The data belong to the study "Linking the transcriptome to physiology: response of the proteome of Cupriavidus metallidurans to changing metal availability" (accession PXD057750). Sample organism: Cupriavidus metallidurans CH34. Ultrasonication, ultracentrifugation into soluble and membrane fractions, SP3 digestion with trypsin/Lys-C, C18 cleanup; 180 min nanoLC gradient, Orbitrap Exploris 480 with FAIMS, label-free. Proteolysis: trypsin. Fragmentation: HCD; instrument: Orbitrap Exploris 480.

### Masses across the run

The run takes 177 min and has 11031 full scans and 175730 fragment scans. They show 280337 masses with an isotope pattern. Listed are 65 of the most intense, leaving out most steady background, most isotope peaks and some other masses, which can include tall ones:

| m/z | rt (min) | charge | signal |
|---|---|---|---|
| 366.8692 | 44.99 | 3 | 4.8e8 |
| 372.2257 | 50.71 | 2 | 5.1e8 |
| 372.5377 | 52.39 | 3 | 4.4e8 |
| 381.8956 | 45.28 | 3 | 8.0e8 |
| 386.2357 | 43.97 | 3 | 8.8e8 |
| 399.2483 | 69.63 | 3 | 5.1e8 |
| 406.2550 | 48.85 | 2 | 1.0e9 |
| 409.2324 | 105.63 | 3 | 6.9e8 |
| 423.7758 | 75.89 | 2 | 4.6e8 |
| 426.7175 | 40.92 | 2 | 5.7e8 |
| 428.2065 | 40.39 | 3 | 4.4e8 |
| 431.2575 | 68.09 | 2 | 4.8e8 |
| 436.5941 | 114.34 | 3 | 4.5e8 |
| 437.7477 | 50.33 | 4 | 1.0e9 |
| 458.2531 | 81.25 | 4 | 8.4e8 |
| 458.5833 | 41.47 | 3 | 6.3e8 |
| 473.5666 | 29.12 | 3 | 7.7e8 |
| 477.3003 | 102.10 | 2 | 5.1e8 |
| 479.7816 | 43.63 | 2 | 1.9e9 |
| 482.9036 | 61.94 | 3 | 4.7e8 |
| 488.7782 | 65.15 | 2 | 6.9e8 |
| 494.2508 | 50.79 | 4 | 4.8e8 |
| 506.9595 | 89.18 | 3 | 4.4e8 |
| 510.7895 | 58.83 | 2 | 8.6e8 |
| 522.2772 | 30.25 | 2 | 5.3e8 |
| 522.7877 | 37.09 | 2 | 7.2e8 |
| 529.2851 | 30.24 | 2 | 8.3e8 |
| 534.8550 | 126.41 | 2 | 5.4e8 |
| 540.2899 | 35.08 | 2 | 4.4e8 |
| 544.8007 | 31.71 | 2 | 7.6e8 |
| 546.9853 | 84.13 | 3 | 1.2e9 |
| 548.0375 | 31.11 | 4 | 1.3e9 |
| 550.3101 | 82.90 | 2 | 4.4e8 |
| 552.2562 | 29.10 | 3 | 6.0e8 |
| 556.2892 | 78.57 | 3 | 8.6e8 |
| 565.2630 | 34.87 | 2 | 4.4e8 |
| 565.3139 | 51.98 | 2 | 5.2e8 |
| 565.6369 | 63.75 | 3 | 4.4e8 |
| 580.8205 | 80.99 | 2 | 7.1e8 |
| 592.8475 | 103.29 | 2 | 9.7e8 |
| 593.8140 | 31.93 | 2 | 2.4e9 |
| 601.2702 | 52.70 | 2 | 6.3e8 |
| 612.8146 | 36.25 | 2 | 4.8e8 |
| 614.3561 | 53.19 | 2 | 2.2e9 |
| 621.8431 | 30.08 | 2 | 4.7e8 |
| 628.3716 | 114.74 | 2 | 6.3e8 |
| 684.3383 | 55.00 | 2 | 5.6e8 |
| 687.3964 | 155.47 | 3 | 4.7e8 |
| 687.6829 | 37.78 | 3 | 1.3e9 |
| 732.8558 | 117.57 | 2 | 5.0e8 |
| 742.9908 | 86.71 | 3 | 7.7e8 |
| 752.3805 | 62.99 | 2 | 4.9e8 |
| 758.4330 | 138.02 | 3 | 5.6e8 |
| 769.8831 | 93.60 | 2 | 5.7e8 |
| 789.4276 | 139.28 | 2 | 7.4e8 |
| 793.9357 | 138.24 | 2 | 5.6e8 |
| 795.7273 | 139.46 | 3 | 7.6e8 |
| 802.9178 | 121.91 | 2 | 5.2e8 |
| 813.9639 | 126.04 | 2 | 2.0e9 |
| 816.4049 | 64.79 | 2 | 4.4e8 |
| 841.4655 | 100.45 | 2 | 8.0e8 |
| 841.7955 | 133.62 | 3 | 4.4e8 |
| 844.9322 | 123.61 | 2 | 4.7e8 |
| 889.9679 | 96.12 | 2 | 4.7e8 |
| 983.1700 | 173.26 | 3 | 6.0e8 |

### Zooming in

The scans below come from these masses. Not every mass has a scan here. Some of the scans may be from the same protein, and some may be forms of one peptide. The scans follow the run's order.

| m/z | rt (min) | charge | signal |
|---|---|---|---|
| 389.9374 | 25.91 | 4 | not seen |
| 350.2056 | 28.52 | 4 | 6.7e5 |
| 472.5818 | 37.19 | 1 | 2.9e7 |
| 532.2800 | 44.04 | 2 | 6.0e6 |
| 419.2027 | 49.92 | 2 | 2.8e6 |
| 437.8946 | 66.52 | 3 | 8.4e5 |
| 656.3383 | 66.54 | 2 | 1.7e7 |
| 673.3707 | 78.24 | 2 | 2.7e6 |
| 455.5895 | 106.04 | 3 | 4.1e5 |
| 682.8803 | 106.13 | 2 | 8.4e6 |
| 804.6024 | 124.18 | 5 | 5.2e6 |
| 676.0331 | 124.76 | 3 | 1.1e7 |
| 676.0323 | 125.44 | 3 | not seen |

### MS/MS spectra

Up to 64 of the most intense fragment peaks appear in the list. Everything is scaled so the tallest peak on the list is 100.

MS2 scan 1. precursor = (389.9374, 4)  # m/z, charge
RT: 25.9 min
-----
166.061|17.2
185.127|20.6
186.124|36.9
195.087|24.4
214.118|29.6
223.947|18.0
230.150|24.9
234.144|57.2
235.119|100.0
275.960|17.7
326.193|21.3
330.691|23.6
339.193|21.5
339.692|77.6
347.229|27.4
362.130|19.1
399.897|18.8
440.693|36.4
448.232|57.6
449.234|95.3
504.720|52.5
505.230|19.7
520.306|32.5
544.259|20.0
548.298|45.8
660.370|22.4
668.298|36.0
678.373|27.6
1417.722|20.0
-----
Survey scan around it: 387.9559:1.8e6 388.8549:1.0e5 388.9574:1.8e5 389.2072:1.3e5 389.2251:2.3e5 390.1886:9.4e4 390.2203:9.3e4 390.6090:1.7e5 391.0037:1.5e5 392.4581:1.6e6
Assignments: y2 (234.14) | b9++ (504.72) | b7++ (440.69) | b5 (668.30) | y3 (347.23) | y7++ (339.19)
ID: MRNEHPDAGMAISK
Conf.: probable, 90%
Also possible: nothing close
From: Acetylornithine deacetylase (argE1, Q1LLZ1)

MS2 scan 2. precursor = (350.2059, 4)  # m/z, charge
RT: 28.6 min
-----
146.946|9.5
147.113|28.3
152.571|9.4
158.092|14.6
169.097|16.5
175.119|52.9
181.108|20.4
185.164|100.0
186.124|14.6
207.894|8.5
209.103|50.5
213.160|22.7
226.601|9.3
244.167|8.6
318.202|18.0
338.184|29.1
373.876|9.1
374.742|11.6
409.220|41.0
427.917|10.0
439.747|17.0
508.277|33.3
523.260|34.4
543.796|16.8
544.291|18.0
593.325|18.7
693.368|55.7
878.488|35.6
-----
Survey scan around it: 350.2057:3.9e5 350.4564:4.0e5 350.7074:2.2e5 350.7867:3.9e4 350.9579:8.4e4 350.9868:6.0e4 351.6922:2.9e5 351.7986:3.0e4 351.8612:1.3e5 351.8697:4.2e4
Assignments: a2 (185.16) | y6 (693.37) | y1 (175.12) | internal AH (209.10) | y3 (409.22) | y7 (878.49) | y4 (523.26) | y8++ (508.28) | y2 (338.18) | b2 (213.16) | internal AH-CO (181.11) | y10++ (593.33) | y7++ (439.75) | y9++ (543.80) | y1-NH3 (158.09)
ID: VIVAHK(+57.02)GINAYR
Conf.: likely, 75%
Also possible: nothing close
From: Acetylornithine deacetylase (argE1, Q1LLZ1), if the peptide is right

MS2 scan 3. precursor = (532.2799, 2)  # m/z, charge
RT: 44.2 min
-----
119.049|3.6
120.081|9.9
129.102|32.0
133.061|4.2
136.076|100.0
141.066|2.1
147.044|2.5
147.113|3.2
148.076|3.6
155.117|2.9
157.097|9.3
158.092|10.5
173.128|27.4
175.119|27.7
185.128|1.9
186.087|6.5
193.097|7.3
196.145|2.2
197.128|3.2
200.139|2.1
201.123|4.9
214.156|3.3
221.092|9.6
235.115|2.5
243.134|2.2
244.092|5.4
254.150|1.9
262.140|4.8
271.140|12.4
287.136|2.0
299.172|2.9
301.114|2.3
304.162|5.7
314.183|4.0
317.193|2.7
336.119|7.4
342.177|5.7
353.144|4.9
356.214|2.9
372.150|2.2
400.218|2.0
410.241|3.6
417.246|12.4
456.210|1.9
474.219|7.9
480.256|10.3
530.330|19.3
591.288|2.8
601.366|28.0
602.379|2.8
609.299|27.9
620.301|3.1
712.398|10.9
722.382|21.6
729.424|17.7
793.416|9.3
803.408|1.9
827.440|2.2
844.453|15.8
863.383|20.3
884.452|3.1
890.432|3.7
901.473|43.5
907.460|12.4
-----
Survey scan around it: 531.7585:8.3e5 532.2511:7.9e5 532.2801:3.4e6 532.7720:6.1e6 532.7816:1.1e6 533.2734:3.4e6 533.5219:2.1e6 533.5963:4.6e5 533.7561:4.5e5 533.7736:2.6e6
Assignments: Imm-Y (136.08) | a2 (129.10) | y5 (609.30) | y1 (175.12) | y6 (722.38) | y8 (907.46) | b3 (271.14) | y1-NH3 (158.09) | y4 (480.26) | y7 (793.42) | b2 (157.10) | internal NA (186.09) | b4 (342.18) | a4 (314.18) | y8-NH3 (890.43) | internal NAI (299.17) | y5-H2O (591.29) | y3 (317.19) | internal IE (243.13) | internal AI (185.13)
ID: GVNAIEYAAR
Conf.: confident, 99%
Also possible: nothing close
From: Acetylornithine deacetylase (argE1, Q1LLZ1)
Probably mixed in: YGDQALLER/2 at m/z 532.77, with b2 (221.09) | y2 (304.16) | b3 (336.12) | y3 (417.25) | y4 (530.33) | y5 (601.37) | y6 (729.42) | y7 (844.45) | y8 (901.47)

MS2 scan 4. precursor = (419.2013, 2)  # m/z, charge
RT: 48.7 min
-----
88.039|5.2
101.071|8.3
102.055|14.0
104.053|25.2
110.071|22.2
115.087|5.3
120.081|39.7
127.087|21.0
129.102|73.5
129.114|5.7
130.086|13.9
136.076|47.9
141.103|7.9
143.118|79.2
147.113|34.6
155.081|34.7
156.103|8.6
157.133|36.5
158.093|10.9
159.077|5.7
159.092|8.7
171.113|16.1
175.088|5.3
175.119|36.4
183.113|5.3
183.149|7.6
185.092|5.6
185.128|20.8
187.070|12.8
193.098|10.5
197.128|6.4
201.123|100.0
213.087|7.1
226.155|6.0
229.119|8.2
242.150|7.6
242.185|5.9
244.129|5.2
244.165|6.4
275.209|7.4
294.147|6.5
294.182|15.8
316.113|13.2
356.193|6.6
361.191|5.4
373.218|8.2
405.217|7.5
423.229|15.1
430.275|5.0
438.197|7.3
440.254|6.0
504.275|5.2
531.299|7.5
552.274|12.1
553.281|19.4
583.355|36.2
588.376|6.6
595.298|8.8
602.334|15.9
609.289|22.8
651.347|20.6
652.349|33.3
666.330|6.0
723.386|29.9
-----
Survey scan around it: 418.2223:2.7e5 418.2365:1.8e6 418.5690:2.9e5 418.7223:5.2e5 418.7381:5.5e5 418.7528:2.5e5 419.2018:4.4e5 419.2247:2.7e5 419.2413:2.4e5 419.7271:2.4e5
Assignments: a2 (201.12) | y1-H2O (129.10) | Imm-F (120.08) | y1 (147.11) | y5 (609.29) | y2 (294.18) | y3 (423.23) | Imm-E (102.06) | y1-NH3 (130.09) | internal ADE (316.11) | b2 (229.12) | y3-H2O (405.22) | a1 (88.04)
ID: DIADEFK
Conf.: probable, 90%
Also possible: nothing close
From: Acetylornithine deacetylase (argE1, Q1LLZ1)

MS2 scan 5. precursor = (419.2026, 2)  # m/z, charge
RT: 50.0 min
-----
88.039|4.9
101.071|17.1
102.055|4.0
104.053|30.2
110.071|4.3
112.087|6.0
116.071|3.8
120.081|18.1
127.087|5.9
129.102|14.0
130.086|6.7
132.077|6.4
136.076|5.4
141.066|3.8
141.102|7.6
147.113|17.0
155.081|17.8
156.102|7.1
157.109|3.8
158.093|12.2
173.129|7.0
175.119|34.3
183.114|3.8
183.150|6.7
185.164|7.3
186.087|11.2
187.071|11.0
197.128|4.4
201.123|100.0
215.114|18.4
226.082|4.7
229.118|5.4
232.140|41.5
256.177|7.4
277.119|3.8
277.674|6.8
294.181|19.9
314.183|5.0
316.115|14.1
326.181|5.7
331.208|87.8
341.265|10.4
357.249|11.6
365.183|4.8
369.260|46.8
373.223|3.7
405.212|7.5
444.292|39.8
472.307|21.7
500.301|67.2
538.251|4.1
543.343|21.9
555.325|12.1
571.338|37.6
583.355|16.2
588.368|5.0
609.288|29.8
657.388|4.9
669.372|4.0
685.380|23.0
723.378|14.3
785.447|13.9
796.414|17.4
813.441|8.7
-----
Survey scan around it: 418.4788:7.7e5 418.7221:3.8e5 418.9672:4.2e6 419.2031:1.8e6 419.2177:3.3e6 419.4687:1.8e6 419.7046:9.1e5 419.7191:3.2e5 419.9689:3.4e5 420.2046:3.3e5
The same precursor as scan 4. Shared peaks include scan 4's b2, y1, y2 and y5.
Assignments: a2 (201.12) | y5 (609.29) | y2 (294.18) | Imm-F (120.08) | y1 (147.11) | internal ADE (316.12) | y1-H2O (129.10) | y3-H2O (405.21) | y1-NH3 (130.09) | b2 (229.12) | a1 (88.04) | y4 (538.25) | Imm-E (102.06)
ID: DIADEFK
Conf.: confident, 98%
Also possible: nothing close
From: Acetylornithine deacetylase (argE1, Q1LLZ1)
Probably mixed in: RVLMANQLVGR/3 at m/z 419.58, with y1 (175.12) | y2 (232.14) | b2 (256.18) | y3 (331.21) | b3 (369.26) | y4 (444.29) | b4 (500.30) | b5 (571.34) | b6 (685.38) | b7 (813.44)

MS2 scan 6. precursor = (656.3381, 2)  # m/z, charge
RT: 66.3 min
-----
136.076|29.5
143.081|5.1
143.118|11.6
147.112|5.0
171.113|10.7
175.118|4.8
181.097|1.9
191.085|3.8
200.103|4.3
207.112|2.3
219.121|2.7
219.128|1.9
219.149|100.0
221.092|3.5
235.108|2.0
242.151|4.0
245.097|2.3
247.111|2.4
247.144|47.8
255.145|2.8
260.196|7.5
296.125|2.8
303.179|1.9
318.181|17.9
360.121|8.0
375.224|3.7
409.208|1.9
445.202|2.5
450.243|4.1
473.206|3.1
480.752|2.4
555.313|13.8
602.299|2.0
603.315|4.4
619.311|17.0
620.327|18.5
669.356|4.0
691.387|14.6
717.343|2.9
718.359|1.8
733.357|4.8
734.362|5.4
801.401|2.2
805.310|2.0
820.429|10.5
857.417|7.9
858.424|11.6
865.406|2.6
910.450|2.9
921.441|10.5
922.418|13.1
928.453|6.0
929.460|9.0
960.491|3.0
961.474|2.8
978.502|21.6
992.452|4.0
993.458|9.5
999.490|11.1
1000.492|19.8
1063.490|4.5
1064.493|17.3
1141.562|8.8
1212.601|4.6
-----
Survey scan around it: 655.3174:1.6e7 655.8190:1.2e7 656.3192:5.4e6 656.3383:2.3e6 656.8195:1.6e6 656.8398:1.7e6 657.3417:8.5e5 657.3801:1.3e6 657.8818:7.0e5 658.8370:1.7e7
Assignments: Imm-Y (136.08) | y9 (978.50) | y6 (691.39) | a2 (143.12) | b2 (171.11) | y7 (820.43) | y10 (1141.56) | y1 (175.12) | y11 (1212.60) | y3 (450.24) | internal AGL (242.15) | y9-H2O (960.49) | y9-NH3 (961.47) | y9-H2O++ (480.75) | y2 (303.18)
ID: VAYGTEAGLFQR
Conf.: confident, 99%
Also possible: nothing close
From: Acetylornithine deacetylase (argE1, Q1LLZ1)
Probably mixed in: FVAAGMNPM(+15.99)DLK/2 at m/z 655.32, with y1 (147.11) | b2 (247.14) | y2 (260.20) | b3 (318.18) | y3 (375.22) | y5 (619.31) | y6 (733.36) | y9 (992.45) | y10 (1063.49)

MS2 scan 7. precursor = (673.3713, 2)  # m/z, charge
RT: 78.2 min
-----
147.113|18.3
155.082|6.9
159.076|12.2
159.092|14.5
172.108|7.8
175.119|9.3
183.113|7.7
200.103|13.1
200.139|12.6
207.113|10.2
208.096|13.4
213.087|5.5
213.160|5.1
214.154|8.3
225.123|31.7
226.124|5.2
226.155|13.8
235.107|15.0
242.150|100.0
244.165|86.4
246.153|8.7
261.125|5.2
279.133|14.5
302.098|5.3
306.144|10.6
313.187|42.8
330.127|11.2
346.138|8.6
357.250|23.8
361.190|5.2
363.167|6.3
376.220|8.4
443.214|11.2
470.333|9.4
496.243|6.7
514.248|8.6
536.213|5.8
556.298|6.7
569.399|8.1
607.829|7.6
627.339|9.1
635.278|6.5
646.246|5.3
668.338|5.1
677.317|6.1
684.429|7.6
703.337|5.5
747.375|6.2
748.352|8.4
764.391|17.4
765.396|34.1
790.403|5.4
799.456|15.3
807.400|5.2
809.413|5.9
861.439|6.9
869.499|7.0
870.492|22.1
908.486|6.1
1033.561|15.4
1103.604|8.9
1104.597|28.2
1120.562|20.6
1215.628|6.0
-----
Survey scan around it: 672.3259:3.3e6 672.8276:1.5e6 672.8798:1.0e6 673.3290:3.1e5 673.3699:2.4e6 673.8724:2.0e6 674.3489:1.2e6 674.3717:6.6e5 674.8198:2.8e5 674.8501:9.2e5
Assignments: b2 (242.15) | y2 (244.17) | b3 (313.19) | b2-NH3 (225.12) | y10 (1104.60) | y3 (357.25) | y8 (870.49) | y1 (147.11) | y9 (1033.56) | y7 (799.46) | internal AY (235.11) | y2-H2O (226.16) | internal QA (200.10) | internal N(+0.98)DVL (443.21) | internal N(+0.98)DV (330.13) | internal AYA (306.14) | internal AY-CO (207.11) | y4 (470.33) | a2 (214.15) | y5 (569.40) | internal QA-CO (172.11) | y6 (684.43) | y11-H2O++ (607.83) | internal QAY (363.17) | y11-NH3 (1215.63) | internal AN(+0.98)D (302.10) | b2-NH3 13C (226.12) | internal VL (213.16)
ID: IQAYAN(+0.98)DVLLPK
Conf.: confident, 99%
Also possible: nothing close
From: Acetylornithine deacetylase (argE1, Q1LLZ1)

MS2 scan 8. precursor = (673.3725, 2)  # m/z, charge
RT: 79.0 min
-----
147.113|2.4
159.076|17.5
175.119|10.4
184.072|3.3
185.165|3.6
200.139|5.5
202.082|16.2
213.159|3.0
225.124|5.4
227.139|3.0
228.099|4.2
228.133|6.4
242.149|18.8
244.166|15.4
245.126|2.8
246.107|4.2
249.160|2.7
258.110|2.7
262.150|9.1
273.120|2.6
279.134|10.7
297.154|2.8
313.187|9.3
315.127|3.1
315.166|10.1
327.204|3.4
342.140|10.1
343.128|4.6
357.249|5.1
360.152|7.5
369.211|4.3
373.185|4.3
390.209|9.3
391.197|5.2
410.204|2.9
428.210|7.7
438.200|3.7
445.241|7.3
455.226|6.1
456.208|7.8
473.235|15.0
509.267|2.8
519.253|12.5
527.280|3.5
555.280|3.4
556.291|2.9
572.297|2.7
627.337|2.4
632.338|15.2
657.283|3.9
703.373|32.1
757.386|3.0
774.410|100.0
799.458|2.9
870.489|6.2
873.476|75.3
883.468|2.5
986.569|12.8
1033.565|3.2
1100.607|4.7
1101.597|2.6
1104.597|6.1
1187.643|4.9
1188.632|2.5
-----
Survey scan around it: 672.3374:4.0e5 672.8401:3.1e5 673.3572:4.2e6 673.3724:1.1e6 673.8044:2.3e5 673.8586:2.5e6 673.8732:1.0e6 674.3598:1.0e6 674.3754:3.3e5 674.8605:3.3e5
Same precursor as scan 7. The peaks in common include that scan's b3, y1, y2, y3, y7, y8, y9 and y10.
Assignments: b2 (242.15) | y2 (244.17) | b3 (313.19) | y8 (870.49) | y10 (1104.60) | b2-NH3 (225.12) | y3 (357.25) | y9 (1033.57) | y2-NH3 (227.14) | y7 (799.46) | y1 (147.11)
ID: IQAYAN(+0.98)DVLLPK
Conf.: probable, 85%
Also possible: nothing close
From: Acetylornithine deacetylase (argE1, Q1LLZ1)

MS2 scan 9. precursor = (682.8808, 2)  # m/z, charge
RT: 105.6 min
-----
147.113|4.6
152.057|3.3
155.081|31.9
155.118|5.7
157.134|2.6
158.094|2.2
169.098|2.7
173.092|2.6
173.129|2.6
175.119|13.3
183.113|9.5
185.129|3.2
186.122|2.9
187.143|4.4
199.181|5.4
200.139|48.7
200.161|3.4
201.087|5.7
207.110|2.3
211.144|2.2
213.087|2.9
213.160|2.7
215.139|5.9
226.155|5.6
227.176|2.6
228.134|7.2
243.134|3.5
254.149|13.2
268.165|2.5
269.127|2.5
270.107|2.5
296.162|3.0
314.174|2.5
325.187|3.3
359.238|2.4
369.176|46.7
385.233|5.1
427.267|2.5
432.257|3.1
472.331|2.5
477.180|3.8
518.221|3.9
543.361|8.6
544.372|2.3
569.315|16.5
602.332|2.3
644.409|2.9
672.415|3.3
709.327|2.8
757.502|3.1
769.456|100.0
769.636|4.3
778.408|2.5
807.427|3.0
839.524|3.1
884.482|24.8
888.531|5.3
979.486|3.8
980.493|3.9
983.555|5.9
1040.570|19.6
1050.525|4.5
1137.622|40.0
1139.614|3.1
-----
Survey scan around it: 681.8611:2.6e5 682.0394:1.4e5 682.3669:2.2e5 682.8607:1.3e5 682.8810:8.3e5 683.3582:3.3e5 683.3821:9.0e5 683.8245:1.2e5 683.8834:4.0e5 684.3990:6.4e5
Assignments: y7 (769.46) | a2 (200.14) | internal PGVD (369.18) | y11 (1137.62) | internal PG (155.08) | y8 (884.48) | y10 (1040.57) | y11++ (569.32) | y1 (175.12) | internal PGV (254.15) | y5 (543.36) | b2 (228.13) | y9 (983.56) | internal EA (201.09) | internal IL-CO (199.18) | y7++ (385.23) | y6 (672.42) | b3 (325.19) | internal AI (185.13) | internal EAI-H2O (296.16) | internal DP (213.09) | internal EA-CO (173.09) | internal IL (227.18) | internal AI-CO (157.13) | internal EAI (314.17) | internal LPG (268.17) | y4 (472.33) | y3 (359.24) | internal LP (211.14) | y1-NH3 (158.09)
ID: NLPGVDPEAILAR
Conf.: confident, 99%
Also possible: nothing close
From: Acetylornithine deacetylase (argE1, Q1LLZ1)

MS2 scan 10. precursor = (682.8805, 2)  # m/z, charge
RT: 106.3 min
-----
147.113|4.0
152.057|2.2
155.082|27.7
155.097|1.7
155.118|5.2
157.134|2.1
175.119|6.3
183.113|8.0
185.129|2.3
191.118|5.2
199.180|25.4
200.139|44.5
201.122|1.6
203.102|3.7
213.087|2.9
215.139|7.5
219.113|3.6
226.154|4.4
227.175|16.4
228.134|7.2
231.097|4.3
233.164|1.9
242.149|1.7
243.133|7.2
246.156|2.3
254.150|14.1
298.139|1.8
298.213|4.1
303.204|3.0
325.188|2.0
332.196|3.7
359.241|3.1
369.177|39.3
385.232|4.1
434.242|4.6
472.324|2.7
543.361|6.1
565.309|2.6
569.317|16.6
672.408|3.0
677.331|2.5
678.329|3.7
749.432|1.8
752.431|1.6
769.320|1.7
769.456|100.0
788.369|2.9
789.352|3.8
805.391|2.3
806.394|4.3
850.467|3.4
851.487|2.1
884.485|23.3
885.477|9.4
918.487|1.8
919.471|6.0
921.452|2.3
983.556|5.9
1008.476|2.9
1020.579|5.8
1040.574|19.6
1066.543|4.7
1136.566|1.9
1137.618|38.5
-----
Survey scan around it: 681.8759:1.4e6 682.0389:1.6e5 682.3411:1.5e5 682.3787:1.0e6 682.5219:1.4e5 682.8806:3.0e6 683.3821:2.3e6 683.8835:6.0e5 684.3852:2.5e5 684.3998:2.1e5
Same precursor as scan 9. Shared peaks include scan 9's y6, y7, y7++, y8, y9, y10, y11 and y11++.
Assignments: y7 (769.46) | a2 (200.14) | internal PGVD (369.18) | y11 (1137.62) | internal PG (155.08) | y8 (884.49) | y10 (1040.57) | y11++ (569.32) | internal PGV (254.15) | b2 (228.13) | y1 (175.12) | y5 (543.36) | y9 (983.56) | y7++ (385.23) | y3 (359.24) | y6 (672.41) | internal DP (213.09) | y4 (472.32) | y2 (246.16) | internal AI (185.13) | internal AI-CO (157.13) | b3 (325.19) | internal PEA (298.14) | y7-NH3 (752.43)
ID: NLPGVDPEAILAR
Conf.: confident, 99%
Also possible: nothing close
From: Acetylornithine deacetylase (argE1, Q1LLZ1)
Probably mixed in: LIAFLQNEMGVK/2 at m/z 681.88, with y1 (147.11) | b2 (227.18) | b3 (298.21) | y3 (303.20) | y4 (434.24) | y6 (677.33) | y7 (805.39)

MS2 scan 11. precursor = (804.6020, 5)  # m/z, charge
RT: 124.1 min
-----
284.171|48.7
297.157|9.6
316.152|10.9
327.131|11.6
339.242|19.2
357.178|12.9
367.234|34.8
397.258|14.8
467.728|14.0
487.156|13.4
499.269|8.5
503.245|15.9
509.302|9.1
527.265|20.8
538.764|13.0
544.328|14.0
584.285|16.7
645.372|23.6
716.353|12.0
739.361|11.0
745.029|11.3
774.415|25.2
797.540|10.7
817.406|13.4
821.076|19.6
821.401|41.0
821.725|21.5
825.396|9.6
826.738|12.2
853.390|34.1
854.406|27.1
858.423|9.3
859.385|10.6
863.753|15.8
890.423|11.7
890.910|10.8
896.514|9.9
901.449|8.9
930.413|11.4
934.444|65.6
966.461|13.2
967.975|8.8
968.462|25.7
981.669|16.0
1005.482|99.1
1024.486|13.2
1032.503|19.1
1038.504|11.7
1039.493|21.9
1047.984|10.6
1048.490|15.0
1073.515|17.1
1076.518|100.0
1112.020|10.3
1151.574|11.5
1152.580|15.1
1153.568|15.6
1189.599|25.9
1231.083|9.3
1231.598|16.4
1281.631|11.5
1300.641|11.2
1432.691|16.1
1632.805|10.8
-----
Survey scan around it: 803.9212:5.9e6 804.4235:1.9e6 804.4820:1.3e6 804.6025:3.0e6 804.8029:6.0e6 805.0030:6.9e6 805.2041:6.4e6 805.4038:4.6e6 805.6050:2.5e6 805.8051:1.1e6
Assignments: y9 (1076.52) | y8 (1005.48) | y7 (934.44) | y2 (284.17) | internal PAVV (367.23) | y10 (1189.60) | y6 (774.42) | y5 (645.37) | internal PAVVC(+57.02) (527.27) | internal PAVVC(+57.02)G (584.29) | y12 (1432.69) | y8++ (503.25) | y3 (397.26) | y4 (544.33) | y7++ (467.73) | y9++ (538.76) | internal DIQ (357.18) | internal GPGD (327.13) | y11-NH3 (1300.64) | internal SLD (316.15) | y14 (1632.81) | b26+++ (901.45) | internal TFLH (499.27)
ID: AGIPAVVC(+57.02)GPGDIQQAHKPDEFVSLDQLAAC(+57.02)ETFLHK
Conf.: probable, 90%
Also possible: nothing close
From: Acetylornithine deacetylase (argE1, Q1LLZ1)

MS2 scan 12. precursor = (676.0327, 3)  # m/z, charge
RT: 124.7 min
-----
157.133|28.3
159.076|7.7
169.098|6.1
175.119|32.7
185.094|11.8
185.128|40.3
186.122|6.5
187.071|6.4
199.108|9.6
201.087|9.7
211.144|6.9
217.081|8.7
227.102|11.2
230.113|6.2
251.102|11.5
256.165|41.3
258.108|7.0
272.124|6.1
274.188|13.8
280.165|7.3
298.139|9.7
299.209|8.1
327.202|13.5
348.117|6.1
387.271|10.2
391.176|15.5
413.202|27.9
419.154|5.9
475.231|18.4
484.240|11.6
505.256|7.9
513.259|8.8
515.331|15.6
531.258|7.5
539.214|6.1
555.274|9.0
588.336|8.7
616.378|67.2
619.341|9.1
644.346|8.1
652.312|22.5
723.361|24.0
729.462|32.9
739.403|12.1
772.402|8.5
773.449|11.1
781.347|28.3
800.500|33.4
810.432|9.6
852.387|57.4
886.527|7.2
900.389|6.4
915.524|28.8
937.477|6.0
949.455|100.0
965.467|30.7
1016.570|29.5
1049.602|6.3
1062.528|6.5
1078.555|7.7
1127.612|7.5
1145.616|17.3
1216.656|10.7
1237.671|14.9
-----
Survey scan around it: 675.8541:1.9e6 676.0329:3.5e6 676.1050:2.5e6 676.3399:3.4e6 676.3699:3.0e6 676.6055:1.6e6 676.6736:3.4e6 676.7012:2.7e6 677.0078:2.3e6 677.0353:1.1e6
Assignments: y5 (616.38) | b3 (256.17) | b2 (185.13) | y7 (800.50) | y6 (729.46) | y1 (175.12) | y9 (1016.57) | y8 (915.52) | a2 (157.13) | internal PSLD (413.20) | y10 (1145.62) | y4 (515.33) | y2 (274.19) | b4 (327.20) | b8 (739.40) | internal PS (185.09) | internal PSLDA (484.24) | y11 (1216.66) | y3 (387.27) | internal AE (201.09) | b9 (810.43) | internal PSLDAA (555.27) | internal TD (217.08) | y12++ (644.35) | a4 (299.21) | internal DA-CO (159.08) | y10-H2O (1127.61) | internal DAA (258.11) | internal DA (187.07) | internal TQ (230.11) | internal AP (169.10) | internal AAE (272.12)
ID: IAAAPSLDAAETDAITQLVR
Conf.: confident, 99%
Also possible: nothing close
From: Acetylornithine deacetylase (argE1, Q1LLZ1)
Probably mixed in: HAGGESLEALLPEAFAVC(+57.02)R/3 at m/z 676.34, with y4 (505.26) | y6 (723.36) | b8 (781.35) | b9 (852.39) | y8 (949.46) | b10 (965.47) | b11 (1078.56)

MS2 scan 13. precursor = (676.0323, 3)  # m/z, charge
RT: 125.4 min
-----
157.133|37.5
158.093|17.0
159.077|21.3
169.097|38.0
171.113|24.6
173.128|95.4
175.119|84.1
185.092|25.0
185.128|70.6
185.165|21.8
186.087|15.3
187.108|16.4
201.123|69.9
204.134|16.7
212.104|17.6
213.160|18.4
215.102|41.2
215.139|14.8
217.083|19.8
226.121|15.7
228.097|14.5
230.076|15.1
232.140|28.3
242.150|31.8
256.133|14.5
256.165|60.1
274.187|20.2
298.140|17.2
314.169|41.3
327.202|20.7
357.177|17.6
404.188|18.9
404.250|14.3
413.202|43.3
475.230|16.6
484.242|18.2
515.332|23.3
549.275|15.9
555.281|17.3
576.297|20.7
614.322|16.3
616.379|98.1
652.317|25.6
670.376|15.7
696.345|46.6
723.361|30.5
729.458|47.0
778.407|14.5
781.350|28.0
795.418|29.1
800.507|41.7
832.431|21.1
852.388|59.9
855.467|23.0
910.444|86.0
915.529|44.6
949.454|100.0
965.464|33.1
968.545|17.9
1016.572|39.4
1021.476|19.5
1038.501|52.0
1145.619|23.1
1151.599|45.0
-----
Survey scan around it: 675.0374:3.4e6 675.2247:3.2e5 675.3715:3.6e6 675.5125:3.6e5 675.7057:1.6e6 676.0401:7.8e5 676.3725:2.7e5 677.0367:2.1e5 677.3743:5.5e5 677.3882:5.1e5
Same precursor as scan 12. The peaks in common include scan 12's y2, y4, y5, y6, y7, y8, y9 and y10.
Assignments: y5 (616.38) | y1 (175.12) | b2 (185.13) | b3 (256.17) | y6 (729.46) | y8 (915.53) | internal PSLD (413.20) | y7 (800.51) | y9 (1016.57) | a2 (157.13) | y4 (515.33) | y10 (1145.62) | b4 (327.20) | y2 (274.19) | internal PSLDA (484.24) | y1-NH3 (158.09)
ID: IAAAPSLDAAETDAITQLVR
Conf.: confident, 99%
Also possible: nothing close
From: Acetylornithine deacetylase (argE1, Q1LLZ1)
Probably mixed in: HAGGESLEALLPEAFAVC(+57.02)R/3 at m/z 676.34, with y6 (723.36) | b8 (781.35) | b9 (852.39) | y8 (949.45) | b10 (965.46)

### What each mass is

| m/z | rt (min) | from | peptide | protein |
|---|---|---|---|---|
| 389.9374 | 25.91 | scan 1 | MRNEHPDAGMAISK | argE1 |
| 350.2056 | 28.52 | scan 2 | VIVAHK(+57.02)GINAYR (uncertain) | argE1, if the peptide is right |
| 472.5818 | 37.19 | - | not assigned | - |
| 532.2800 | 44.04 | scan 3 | GVNAIEYAAR | argE1 |
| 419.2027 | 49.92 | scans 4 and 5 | DIADEFK | argE1 |
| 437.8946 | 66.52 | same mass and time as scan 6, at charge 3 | VAYGTEAGLFQR | argE1 |
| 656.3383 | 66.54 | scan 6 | VAYGTEAGLFQR | argE1 |
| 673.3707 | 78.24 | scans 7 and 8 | IQAYAN(+0.98)DVLLPK | argE1 |
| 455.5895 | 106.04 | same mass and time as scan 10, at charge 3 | NLPGVDPEAILAR | argE1 |
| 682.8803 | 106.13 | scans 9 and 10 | NLPGVDPEAILAR | argE1 |
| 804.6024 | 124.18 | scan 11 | AGIPAVVC(+57.02)GPGDIQQAHKPDEFVSLDQLAAC(+57.02)ETFLHK | argE1 |
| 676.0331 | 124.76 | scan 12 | IAAAPSLDAAETDAITQLVR | argE1 |
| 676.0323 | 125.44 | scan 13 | IAAAPSLDAAETDAITQLVR | argE1 |

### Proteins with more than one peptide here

- Scans 1, 3, 4, 5, 6, 7, 8, 9, 10, 11, 12 and 13: 8 peptides of Acetylornithine deacetylase (argE1, Q1LLZ1). These scans cover residues 222-231, 238-244, 286-344 and 355-403 of its 411 residues. Scan 2 may belong here too.